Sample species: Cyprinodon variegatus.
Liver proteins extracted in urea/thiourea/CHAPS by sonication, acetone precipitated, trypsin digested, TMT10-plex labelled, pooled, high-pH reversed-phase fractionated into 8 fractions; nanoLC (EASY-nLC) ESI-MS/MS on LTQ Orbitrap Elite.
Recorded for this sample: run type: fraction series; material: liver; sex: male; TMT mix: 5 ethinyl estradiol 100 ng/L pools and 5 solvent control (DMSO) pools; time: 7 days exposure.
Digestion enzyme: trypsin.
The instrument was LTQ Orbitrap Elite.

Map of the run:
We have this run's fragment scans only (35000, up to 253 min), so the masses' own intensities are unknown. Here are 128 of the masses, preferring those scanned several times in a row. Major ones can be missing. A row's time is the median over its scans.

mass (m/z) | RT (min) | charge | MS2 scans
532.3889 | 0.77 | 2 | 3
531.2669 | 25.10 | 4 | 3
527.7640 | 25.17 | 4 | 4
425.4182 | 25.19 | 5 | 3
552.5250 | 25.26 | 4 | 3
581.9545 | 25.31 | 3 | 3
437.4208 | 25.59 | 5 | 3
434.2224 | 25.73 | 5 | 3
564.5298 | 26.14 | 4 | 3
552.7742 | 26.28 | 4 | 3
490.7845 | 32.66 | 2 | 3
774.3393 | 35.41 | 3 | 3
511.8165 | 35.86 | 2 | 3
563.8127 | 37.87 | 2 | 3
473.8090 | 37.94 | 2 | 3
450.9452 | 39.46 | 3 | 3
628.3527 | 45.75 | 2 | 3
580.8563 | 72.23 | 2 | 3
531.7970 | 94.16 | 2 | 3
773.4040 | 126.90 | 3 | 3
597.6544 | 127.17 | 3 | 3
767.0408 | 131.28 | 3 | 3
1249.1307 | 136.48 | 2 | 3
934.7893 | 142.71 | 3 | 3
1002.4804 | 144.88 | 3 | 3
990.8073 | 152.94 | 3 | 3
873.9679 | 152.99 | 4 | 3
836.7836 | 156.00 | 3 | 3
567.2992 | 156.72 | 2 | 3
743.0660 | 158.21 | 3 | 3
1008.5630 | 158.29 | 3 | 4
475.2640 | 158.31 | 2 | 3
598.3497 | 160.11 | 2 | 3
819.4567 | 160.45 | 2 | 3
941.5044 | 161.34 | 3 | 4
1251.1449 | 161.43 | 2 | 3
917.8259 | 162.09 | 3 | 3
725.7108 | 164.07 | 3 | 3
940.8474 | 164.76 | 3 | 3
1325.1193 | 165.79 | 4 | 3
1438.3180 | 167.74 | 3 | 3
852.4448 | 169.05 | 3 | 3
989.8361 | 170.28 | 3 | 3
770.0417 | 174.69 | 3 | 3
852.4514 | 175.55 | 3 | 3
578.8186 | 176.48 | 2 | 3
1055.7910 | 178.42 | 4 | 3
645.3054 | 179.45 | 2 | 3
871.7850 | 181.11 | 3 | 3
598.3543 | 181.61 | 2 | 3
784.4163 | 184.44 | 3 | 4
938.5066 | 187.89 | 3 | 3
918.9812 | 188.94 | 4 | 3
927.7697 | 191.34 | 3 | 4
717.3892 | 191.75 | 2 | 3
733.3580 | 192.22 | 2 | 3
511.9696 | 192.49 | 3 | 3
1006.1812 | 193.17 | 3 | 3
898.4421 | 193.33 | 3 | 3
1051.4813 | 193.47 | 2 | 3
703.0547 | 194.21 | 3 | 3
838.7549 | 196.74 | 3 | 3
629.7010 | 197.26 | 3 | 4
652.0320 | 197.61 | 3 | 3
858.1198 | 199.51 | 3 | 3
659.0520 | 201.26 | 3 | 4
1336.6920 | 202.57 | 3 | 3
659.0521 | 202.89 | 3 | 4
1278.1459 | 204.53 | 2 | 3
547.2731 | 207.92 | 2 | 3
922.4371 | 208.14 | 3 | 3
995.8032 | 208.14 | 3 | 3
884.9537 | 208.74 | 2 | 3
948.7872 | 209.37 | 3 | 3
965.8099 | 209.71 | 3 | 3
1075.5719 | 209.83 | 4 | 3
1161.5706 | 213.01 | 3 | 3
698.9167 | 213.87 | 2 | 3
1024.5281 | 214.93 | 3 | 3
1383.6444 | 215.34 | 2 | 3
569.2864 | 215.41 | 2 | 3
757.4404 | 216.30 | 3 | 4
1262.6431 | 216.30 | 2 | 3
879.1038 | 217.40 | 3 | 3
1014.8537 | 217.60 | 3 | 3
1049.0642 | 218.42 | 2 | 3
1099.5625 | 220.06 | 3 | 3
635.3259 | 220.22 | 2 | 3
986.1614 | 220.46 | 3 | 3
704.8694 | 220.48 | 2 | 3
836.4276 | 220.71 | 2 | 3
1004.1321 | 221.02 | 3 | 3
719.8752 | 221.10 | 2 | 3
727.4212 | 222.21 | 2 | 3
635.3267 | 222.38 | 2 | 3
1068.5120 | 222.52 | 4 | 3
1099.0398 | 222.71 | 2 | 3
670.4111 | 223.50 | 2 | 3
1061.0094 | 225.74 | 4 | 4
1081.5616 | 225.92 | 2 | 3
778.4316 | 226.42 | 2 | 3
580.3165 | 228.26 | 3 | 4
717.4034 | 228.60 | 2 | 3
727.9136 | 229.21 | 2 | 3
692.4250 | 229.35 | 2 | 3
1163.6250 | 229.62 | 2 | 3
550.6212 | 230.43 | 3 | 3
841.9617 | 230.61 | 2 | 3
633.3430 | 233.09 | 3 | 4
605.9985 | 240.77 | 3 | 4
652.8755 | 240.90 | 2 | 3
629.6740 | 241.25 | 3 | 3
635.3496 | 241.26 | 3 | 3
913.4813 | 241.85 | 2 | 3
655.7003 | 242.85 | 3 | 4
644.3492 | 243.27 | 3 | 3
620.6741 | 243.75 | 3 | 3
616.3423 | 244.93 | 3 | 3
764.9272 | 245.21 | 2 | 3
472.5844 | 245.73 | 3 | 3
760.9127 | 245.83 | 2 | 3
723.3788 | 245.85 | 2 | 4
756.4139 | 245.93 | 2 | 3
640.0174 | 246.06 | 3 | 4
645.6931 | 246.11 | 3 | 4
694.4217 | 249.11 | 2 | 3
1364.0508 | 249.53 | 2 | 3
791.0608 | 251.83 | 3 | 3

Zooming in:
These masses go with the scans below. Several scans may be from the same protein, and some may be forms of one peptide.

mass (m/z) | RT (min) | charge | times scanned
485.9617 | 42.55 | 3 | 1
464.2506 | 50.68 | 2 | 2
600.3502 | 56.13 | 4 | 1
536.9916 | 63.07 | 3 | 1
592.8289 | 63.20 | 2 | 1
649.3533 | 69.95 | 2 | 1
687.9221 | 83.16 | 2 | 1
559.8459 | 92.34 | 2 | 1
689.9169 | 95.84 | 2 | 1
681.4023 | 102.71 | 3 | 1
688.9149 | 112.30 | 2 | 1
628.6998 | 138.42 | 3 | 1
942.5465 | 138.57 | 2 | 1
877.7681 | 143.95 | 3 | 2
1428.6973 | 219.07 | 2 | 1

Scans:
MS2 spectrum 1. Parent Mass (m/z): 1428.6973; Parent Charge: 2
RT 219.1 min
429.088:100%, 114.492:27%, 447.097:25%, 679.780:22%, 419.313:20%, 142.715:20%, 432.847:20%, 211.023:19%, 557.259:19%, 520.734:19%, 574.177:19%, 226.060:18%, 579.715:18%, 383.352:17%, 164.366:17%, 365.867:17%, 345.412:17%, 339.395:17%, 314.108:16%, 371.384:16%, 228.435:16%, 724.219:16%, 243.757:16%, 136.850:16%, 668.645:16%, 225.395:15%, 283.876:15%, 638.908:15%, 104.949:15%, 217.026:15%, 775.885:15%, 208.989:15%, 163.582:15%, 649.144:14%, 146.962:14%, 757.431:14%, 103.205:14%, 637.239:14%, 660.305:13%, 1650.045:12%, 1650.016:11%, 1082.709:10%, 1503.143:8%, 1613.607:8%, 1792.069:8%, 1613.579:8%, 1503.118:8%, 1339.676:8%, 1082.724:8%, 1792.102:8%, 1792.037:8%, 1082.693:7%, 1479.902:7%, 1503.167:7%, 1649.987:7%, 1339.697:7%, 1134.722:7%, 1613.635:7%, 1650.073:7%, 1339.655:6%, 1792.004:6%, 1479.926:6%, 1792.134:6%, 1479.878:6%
Sequences that fit: none found

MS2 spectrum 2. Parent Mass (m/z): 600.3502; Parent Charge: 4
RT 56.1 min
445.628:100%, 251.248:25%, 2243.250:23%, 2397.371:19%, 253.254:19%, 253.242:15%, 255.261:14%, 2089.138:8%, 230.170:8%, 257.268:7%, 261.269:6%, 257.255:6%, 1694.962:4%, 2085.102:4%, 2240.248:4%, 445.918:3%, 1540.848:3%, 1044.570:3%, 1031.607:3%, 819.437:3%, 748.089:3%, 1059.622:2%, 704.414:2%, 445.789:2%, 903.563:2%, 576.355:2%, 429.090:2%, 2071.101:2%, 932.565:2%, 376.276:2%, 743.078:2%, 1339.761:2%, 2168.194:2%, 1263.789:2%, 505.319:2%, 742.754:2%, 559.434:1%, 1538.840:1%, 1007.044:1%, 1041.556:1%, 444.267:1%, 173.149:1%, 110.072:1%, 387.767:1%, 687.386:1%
Sequences that fit:
#1 [TMT6plex]-K[TMT6plex]QSEQYK[TMT6plex]DQAEK[TMT6plex] (highly likely, 90%)
Peaks accounted for:
mz,ion
230.170,intact tag
376.276,y1
505.319,y2
559.434,a1
576.355,y3
687.386,y4-NH3
704.414,y4
819.437,y5
1059.622,b5
1339.761,y7
1694.962,b8

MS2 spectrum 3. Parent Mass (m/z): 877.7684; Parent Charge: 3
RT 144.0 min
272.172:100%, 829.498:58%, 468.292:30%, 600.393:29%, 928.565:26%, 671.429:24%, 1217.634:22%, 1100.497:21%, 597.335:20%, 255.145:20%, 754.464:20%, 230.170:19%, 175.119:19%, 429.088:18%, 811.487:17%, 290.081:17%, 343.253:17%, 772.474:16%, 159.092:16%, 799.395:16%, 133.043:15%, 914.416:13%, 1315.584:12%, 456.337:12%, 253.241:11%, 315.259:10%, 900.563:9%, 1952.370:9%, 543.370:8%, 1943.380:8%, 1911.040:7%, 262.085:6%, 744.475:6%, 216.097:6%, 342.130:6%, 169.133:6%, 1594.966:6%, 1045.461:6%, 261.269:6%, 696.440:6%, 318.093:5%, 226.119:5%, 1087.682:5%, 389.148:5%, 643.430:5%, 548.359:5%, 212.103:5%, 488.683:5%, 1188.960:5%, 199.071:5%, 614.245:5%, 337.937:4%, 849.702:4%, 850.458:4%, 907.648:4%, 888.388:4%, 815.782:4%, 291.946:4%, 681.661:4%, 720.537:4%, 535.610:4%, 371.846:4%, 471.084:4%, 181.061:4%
Sequences that fit:
#1 [TMT6plex]-ILSGATGVC[Carbamidomethyl]EVSQWDSDEPVPR (almost certain, 99%)
Peaks accounted for:
mz,ion
133.043,Imm-C(cam)
159.092,Imm-W
175.119,y1
216.097,internal-SQ
230.170,intact tag
255.145,y2-NH3
262.085,internal-C[Carbamidomethyl]E-CO
272.172,y2
290.081,internal-C[Carbamidomethyl]E
315.259,a1
318.093,internal-DSD
342.130,internal-DEP
343.253,b1
389.148,internal-VC[Carbamidomethyl]E
456.337,b2
468.292,y4
543.370,b3
597.335,y5
600.393,b4
643.430,a5
671.429,b5
754.464,b6-H2O
772.474,b6
799.395,y7
811.487,b7-H2O
829.498,b7
914.416,y8
928.565,b8
1100.497,y9
1217.634,b10
1315.584,y11

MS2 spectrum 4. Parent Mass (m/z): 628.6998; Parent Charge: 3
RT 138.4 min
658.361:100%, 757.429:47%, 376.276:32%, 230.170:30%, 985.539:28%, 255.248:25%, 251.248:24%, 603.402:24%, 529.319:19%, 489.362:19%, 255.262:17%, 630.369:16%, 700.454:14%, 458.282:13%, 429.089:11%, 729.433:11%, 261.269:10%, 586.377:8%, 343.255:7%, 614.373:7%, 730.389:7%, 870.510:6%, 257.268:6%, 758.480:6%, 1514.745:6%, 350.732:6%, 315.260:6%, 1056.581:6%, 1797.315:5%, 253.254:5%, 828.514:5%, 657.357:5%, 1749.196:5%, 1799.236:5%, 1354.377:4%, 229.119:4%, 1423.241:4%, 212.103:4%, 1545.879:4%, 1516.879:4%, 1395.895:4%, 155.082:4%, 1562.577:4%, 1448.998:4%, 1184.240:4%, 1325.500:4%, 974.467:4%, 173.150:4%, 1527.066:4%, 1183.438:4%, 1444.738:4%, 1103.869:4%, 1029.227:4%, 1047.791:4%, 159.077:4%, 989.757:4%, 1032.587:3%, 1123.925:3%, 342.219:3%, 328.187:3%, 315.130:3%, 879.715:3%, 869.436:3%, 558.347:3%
Sequences that fit:
#1 [TMT6plex]-IDAEVLDAAGPNLK[TMT6plex] (almost certain, 99%)
Peaks accounted for:
mz,ion
155.082,internal-GP
212.103,internal-PN
229.119,internal-EV
230.170,intact tag
315.130,internal-DAAG
315.260,a1
328.187,internal-VLD
342.219,y4-NH3++
343.255,b1
350.732,y4++
376.276,y1
458.282,b2
489.362,y2
529.319,b3
586.377,y3-NH3
603.402,y3
630.369,a4
658.361,b4
700.454,y4
729.433,a5
757.429,b5
828.514,y6
870.510,b6
985.539,b7
1056.581,b8

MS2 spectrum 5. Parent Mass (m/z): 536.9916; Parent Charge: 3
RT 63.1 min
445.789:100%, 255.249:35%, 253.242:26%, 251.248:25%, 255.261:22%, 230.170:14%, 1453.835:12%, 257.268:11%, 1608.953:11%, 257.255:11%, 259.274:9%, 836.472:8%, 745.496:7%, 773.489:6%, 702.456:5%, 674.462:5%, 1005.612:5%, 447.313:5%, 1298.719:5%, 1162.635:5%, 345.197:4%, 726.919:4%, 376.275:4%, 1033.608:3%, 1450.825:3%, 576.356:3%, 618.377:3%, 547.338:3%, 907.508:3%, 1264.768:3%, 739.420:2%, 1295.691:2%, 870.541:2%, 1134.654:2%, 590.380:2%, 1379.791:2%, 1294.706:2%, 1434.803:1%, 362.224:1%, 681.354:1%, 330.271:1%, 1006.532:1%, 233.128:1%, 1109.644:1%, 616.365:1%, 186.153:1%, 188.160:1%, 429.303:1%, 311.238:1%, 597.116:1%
Sequences that fit:
#1 [TMT6plex]-DK[TMT6plex]APYEAK[TMT6plex] (almost certain, 99%)
Peaks accounted for:
mz,ion
230.170,intact tag
345.197,b1
376.275,y1
429.303,y2-H2O
447.313,y2
576.356,y3
674.462,a2
702.456,b2
739.420,y4
745.496,a3
773.489,b3
836.472,y5
870.541,b4
907.508,y6
1005.612,a5
1033.608,b5
1264.768,y7
1608.953,prec

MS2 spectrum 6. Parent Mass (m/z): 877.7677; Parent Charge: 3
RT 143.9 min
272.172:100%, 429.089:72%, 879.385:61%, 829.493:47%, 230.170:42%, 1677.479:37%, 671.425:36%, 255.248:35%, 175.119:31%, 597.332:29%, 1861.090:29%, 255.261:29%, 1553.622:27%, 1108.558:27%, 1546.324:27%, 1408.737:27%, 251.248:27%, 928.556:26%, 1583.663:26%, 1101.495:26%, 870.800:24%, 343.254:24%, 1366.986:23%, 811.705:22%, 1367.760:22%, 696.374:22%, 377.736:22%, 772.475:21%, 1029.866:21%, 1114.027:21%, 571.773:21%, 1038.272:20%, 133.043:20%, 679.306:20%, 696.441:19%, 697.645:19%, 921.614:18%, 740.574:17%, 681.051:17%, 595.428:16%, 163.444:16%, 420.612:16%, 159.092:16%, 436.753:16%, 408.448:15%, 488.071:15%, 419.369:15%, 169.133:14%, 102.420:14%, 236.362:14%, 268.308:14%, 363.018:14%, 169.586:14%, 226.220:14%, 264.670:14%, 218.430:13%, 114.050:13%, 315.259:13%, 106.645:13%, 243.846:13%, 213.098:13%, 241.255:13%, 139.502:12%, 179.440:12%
The same precursor as scan 3 and at about the same time. Recurring here: scan 3's b1, b5, b6, b7, b8, y1, y2 and y5.
Sequences that fit:
#1 [TMT6plex]-ILSGATGVC[Carbamidomethyl]EVSQWDSDEPVPR (highly likely, 90%)
Peaks accounted for:
mz,ion
133.043,Imm-C(cam)
159.092,Imm-W
175.119,y1
230.170,intact tag
272.172,y2
315.259,a1
343.254,b1
597.332,y5
671.425,b5
772.475,b6
829.493,b7
928.556,b8

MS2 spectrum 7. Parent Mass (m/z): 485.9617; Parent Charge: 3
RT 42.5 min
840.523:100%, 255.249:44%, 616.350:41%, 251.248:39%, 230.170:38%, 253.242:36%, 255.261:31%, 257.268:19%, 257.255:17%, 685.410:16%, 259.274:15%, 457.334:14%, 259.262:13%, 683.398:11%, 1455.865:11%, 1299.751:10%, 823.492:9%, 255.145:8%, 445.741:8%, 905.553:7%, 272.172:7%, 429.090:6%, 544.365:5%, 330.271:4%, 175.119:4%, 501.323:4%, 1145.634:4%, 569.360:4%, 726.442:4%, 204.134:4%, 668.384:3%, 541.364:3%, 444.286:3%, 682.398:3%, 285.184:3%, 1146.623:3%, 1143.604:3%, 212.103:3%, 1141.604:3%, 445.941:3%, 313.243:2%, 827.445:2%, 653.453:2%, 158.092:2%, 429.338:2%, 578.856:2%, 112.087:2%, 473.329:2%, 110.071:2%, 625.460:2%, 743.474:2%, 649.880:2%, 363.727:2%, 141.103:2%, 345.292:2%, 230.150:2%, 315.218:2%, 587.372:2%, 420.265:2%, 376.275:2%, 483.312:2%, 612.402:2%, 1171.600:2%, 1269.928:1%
Sequences that fit:
#1 [Acetyl]-TK[TMT6plex]DPNK[TMT6plex]PR (almost certain, 99%)
Peaks accounted for:
mz,ion
112.087,Imm-R-NH3
158.092,y1-NH3
175.119,y1
230.170,intact tag
255.145,y2-NH3
272.172,y2
315.218,y3++
363.727,y4-NH3++
473.329,a2
483.312,b2-H2O
501.323,b2
569.360,internal-PNK[TMT6plex]
612.402,y3-NH3
616.350,b3
726.442,y4-NH3
743.474,y4
823.492,y5-NH3
827.445,b5
840.523,y5
1455.865,prec

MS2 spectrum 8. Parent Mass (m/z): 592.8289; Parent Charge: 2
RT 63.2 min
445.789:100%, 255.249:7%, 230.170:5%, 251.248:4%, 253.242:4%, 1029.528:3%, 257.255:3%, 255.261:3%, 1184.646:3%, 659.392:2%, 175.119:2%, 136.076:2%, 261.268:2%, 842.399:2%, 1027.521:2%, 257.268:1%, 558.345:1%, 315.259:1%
Sequences that fit:
#1 [TMT6plex]-IGSATYSTR (highly likely, 90%)
Peaks accounted for:
mz,ion
136.076,Imm-Y
175.119,y1
230.170,intact tag
315.259,a1
558.345,b4
659.392,b5
842.399,y8
1184.646,prec

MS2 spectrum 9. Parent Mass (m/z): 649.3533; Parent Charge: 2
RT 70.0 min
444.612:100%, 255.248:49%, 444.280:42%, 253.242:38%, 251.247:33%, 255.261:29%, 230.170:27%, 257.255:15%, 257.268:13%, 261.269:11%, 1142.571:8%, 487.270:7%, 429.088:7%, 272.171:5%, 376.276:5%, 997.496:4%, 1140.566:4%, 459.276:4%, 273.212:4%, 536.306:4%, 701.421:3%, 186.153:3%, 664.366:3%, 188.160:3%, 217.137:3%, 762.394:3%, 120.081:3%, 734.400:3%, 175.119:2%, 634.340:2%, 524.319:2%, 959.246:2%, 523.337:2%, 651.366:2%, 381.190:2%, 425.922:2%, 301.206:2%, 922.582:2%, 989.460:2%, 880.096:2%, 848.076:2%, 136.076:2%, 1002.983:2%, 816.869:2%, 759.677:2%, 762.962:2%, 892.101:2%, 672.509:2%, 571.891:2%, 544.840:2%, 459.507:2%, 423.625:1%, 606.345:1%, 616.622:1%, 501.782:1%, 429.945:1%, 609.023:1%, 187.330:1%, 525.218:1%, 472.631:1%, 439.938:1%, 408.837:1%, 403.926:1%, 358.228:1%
Sequences that fit:
#1 [TMT6plex]-AGEFQC[Carbamidomethyl]K[TMT6plex] (more likely than not, 75%)
Peaks accounted for:
mz,ion
120.081,Imm-F
230.170,intact tag
273.212,a1
301.206,b1
358.228,b2
376.276,y1
459.276,a3
487.270,b3
536.306,y2
606.345,a4
634.340,b4
664.366,y3
734.400,a5
762.394,b5
997.496,y6

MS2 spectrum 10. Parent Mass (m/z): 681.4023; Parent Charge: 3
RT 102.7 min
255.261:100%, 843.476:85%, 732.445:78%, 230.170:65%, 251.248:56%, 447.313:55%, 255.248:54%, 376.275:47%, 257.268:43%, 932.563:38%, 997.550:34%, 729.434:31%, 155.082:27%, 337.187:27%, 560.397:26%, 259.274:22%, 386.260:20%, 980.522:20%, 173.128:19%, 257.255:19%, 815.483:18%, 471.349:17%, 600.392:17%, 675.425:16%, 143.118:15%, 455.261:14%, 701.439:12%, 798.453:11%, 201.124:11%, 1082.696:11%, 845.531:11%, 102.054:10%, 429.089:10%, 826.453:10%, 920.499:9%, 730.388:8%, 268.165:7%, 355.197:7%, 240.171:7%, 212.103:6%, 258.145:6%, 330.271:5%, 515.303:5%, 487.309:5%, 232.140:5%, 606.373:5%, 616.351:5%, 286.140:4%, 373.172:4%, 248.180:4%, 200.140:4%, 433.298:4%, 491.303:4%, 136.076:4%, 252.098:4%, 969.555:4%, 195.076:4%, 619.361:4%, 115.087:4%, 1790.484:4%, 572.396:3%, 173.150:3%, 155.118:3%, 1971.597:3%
Sequences that fit:
#1 IK[TMT6plex]EENPGISIGDIAK[TMT6plex] (almost certain, 99%)
Peaks accounted for:
mz,ion
102.054,Imm-E
155.082,internal-PG
173.128,internal-IS-CO
201.124,internal-IS
212.103,internal-NP
230.170,intact tag
258.145,internal-GIS
268.165,internal-PGI
286.140,internal-IGD
355.197,internal-PGIS
373.172,internal-SIGD
376.275,y1
447.313,y2
471.349,b2
487.309,internal-K[TMT6plex]E
560.397,y3
572.396,a3
600.392,b3
616.351,internal-K[TMT6plex]EE
675.425,y4
701.439,a4
729.434,b4
730.388,internal-K[TMT6plex]EEN
732.445,y5
798.453,b13++
815.483,a5
826.453,b5-NH3
843.476,b5
845.531,y6
932.563,y7
969.555,a7
980.522,b7-NH3
997.550,b7

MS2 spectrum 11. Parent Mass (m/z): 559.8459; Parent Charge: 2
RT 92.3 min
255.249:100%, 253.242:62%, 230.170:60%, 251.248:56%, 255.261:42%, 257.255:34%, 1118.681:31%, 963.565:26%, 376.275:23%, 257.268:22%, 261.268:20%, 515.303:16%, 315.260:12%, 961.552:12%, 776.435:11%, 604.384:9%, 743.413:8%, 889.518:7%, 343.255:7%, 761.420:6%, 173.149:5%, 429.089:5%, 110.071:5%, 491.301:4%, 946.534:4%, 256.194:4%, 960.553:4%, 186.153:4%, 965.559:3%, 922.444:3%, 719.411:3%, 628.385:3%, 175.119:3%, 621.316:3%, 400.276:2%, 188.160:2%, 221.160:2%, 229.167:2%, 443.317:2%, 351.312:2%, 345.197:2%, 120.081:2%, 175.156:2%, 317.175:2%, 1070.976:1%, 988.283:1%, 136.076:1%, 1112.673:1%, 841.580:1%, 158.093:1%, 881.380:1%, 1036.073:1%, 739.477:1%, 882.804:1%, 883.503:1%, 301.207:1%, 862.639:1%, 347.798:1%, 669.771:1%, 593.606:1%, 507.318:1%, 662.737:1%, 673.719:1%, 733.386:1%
Sequences that fit: none found

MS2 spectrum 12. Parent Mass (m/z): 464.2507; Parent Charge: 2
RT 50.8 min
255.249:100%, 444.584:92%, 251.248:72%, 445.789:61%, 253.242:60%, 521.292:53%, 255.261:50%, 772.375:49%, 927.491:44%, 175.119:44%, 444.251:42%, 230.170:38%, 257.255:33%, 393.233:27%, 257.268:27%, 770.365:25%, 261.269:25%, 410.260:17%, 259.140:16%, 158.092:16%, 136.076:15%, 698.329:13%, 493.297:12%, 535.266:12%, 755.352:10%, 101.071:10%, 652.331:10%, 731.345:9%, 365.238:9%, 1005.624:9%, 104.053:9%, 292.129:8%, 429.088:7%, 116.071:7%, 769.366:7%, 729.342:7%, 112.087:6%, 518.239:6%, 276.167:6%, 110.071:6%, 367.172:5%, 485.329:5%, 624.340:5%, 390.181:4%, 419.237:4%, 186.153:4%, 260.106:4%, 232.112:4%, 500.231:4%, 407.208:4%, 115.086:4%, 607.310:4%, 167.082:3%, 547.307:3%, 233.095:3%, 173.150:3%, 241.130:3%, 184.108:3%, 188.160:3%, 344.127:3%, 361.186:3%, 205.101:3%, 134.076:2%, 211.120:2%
Sequences that fit: no peptide assigned

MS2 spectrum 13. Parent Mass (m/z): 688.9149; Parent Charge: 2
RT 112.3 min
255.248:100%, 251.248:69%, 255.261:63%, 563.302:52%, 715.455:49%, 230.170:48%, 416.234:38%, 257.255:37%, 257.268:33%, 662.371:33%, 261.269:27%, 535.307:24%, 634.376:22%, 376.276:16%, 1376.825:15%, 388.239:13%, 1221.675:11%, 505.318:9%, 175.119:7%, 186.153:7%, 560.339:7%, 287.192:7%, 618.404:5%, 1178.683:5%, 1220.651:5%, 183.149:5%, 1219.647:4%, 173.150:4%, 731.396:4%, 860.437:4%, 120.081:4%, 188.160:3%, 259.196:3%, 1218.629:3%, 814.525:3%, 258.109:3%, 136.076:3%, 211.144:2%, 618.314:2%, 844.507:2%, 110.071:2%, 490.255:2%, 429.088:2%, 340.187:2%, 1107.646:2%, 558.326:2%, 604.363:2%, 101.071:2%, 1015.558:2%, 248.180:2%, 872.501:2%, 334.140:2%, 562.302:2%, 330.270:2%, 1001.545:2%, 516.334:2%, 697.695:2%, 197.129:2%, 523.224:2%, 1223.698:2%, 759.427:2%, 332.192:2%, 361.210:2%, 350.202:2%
Sequences that fit:
#1 [TMT6plex]-GEFVPLEK[TMT6plex] (almost certain, 99%)
Peaks accounted for:
mz,ion
120.081,Imm-F
230.170,intact tag
259.196,a1
287.192,b1
340.187,internal-PLE
376.276,y1
388.239,a2
416.234,b2
505.318,y2
535.307,a3
563.302,b3
618.404,y3
634.376,a4
662.371,b4
715.455,y4
759.427,b5
814.525,y5
844.507,a6
872.501,b6
1001.545,b7
1376.825,prec

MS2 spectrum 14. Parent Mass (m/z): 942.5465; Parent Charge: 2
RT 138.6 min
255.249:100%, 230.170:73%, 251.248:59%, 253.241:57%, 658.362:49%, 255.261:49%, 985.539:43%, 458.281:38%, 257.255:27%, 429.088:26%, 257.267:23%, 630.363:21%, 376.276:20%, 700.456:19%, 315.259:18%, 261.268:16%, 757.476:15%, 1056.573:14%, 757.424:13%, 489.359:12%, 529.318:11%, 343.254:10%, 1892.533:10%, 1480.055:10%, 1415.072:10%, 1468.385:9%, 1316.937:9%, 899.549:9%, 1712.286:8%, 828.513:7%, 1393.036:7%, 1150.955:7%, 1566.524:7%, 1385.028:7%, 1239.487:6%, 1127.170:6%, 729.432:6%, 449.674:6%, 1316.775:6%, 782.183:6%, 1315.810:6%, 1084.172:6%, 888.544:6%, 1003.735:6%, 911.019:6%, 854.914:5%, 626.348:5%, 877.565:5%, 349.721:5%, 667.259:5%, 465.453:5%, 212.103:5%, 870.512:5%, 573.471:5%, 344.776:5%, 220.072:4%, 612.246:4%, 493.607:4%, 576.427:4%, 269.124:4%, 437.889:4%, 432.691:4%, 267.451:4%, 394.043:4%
Same neutral mass as scan 4, at another charge and at about the same time. Recurring here: scan 4's b5, b6, b7, b8, y1, y2, y4 and y6.
Sequences that fit:
#1 [TMT6plex]-IDAEVLDAAGPNLK[TMT6plex] (almost certain, 99%)
Peaks accounted for:
mz,ion
230.170,intact tag
269.124,internal-GPN
315.259,a1
343.254,b1
376.276,y1
458.281,b2
489.359,y2
529.318,b3
630.363,a4
658.362,b4
700.456,y4
729.432,a5
757.424,b5
757.476,y5
828.513,y6
870.512,b6
899.549,y7
985.539,b7
1056.573,b8

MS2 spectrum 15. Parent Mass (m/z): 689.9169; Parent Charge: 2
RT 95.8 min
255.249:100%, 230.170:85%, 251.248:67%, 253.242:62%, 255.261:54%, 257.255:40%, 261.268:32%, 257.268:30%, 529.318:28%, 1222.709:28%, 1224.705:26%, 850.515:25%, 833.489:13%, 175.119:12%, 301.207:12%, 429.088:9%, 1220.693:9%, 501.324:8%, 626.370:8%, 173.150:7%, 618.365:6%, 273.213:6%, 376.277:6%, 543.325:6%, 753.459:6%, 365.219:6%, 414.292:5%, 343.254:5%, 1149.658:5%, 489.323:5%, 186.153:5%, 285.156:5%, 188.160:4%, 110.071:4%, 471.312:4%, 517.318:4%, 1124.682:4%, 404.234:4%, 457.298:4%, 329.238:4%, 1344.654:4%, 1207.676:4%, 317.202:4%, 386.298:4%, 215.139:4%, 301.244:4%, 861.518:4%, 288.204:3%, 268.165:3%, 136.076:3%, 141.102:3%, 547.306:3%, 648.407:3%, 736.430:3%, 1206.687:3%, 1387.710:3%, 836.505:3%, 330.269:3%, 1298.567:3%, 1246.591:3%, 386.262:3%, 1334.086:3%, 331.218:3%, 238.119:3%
Sequences that fit: no reliable match

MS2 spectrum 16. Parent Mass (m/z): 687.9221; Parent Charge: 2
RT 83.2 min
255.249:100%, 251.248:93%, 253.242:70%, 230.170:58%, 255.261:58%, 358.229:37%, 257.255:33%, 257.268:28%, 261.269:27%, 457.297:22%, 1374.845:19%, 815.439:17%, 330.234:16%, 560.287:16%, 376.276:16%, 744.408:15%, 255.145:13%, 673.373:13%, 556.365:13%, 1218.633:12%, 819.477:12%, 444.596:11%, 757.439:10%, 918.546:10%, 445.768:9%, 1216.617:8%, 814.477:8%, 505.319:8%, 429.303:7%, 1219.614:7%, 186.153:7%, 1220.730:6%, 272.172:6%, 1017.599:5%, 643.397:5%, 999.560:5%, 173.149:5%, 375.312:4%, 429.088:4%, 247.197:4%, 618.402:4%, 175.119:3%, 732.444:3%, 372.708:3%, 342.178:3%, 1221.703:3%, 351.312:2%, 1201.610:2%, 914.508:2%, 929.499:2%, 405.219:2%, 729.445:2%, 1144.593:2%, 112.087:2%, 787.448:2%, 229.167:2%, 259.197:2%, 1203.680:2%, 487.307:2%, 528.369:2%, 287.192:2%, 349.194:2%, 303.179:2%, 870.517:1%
Sequences that fit:
#1 [TMT6plex]-QVVSNLEK[TMT6plex] (almost certain, 99%)
Peaks accounted for:
mz,ion
230.170,intact tag
330.234,a1
358.229,b1
376.276,y1
429.303,a2
457.297,b2
487.307,y2-H2O
505.319,y2
528.369,a3
556.365,b3
618.402,y3
643.397,b4
729.445,a5
732.444,y4
757.439,b5
819.477,y5
870.517,b6
918.546,y6
999.560,b7
Looks chimeric with: [TMT6plex]-GASDLAAVTSPR (2+, m/z 687.38): y1 175.119, y2 272.172, b4 560.287, b5 673.373, b6 744.408, y8 814.477, b8 914.508, y9 929.499

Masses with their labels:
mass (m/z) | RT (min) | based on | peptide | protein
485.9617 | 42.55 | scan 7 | [Acetyl]-TK[TMT6plex]DPNK[TMT6plex]PR | High mobility group protein B2 (A0A3Q2DWK4)
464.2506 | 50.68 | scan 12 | unlabelled | -
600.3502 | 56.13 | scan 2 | [TMT6plex]-K[TMT6plex]QSEQYK[TMT6plex]DQAEK[TMT6plex] | Myosin, heavy chain 11a, smooth muscle (A0A3Q2CT38)
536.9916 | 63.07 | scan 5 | [TMT6plex]-DK[TMT6plex]APYEAK[TMT6plex] | High mobility group protein B2 (A0A3Q2DWK4)
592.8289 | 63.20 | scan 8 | [TMT6plex]-IGSATYSTR | Glyoxylate reductase/hydroxypyruvate reductase (A0A3Q2E2E1)
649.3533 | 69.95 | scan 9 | [TMT6plex]-AGEFQC[Carbamidomethyl]K[TMT6plex] (uncertain) | Low density lipoprotein receptor-related protein 1Ab (A0A3Q2CY79), if the peptide is right
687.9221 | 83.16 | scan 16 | [TMT6plex]-QVVSNLEK[TMT6plex] | Myosin, heavy chain 11a, smooth muscle (A0A3Q2CT38)
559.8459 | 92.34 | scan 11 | unlabelled | -
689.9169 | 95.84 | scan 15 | unlabelled | -
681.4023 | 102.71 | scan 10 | IK[TMT6plex]EENPGISIGDIAK[TMT6plex] | High mobility group protein B2 (A0A3Q2DWK4)
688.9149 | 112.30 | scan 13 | [TMT6plex]-GEFVPLEK[TMT6plex] | Glyoxylate reductase/hydroxypyruvate reductase (A0A3Q2E2E1)
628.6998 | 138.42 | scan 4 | [TMT6plex]-IDAEVLDAAGPNLK[TMT6plex] | Glyoxylate reductase/hydroxypyruvate reductase (A0A3Q2E2E1)
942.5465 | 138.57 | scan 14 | [TMT6plex]-IDAEVLDAAGPNLK[TMT6plex] | Glyoxylate reductase/hydroxypyruvate reductase (A0A3Q2E2E1)
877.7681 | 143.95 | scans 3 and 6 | [TMT6plex]-ILSGATGVC[Carbamidomethyl]EVSQWDSDEPVPR | Glyoxylate reductase/hydroxypyruvate reductase (A0A3Q2E2E1)
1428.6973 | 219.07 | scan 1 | unlabelled | -

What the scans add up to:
- Scans 2 and 16: 2 peptides of Myosin, heavy chain 11a, smooth muscle (A0A3Q2CT38). These scans cover residues 1438-1445 and 1853-1864 of its 1961 residues.
- Scans 3, 4, 6, 8, 13 and 14: 4 peptides of Glyoxylate reductase/hydroxypyruvate reductase (A0A3Q2E2E1). These scans cover residues 23-44, 65-78, 198-205 and 295-303 of its 329 residues.
- Scans 5, 7 and 10: 3 peptides of High mobility group protein B2 (A0A3Q2DWK4). These scans cover residues 2-9, 113-127 and 140-147 of its 213 residues.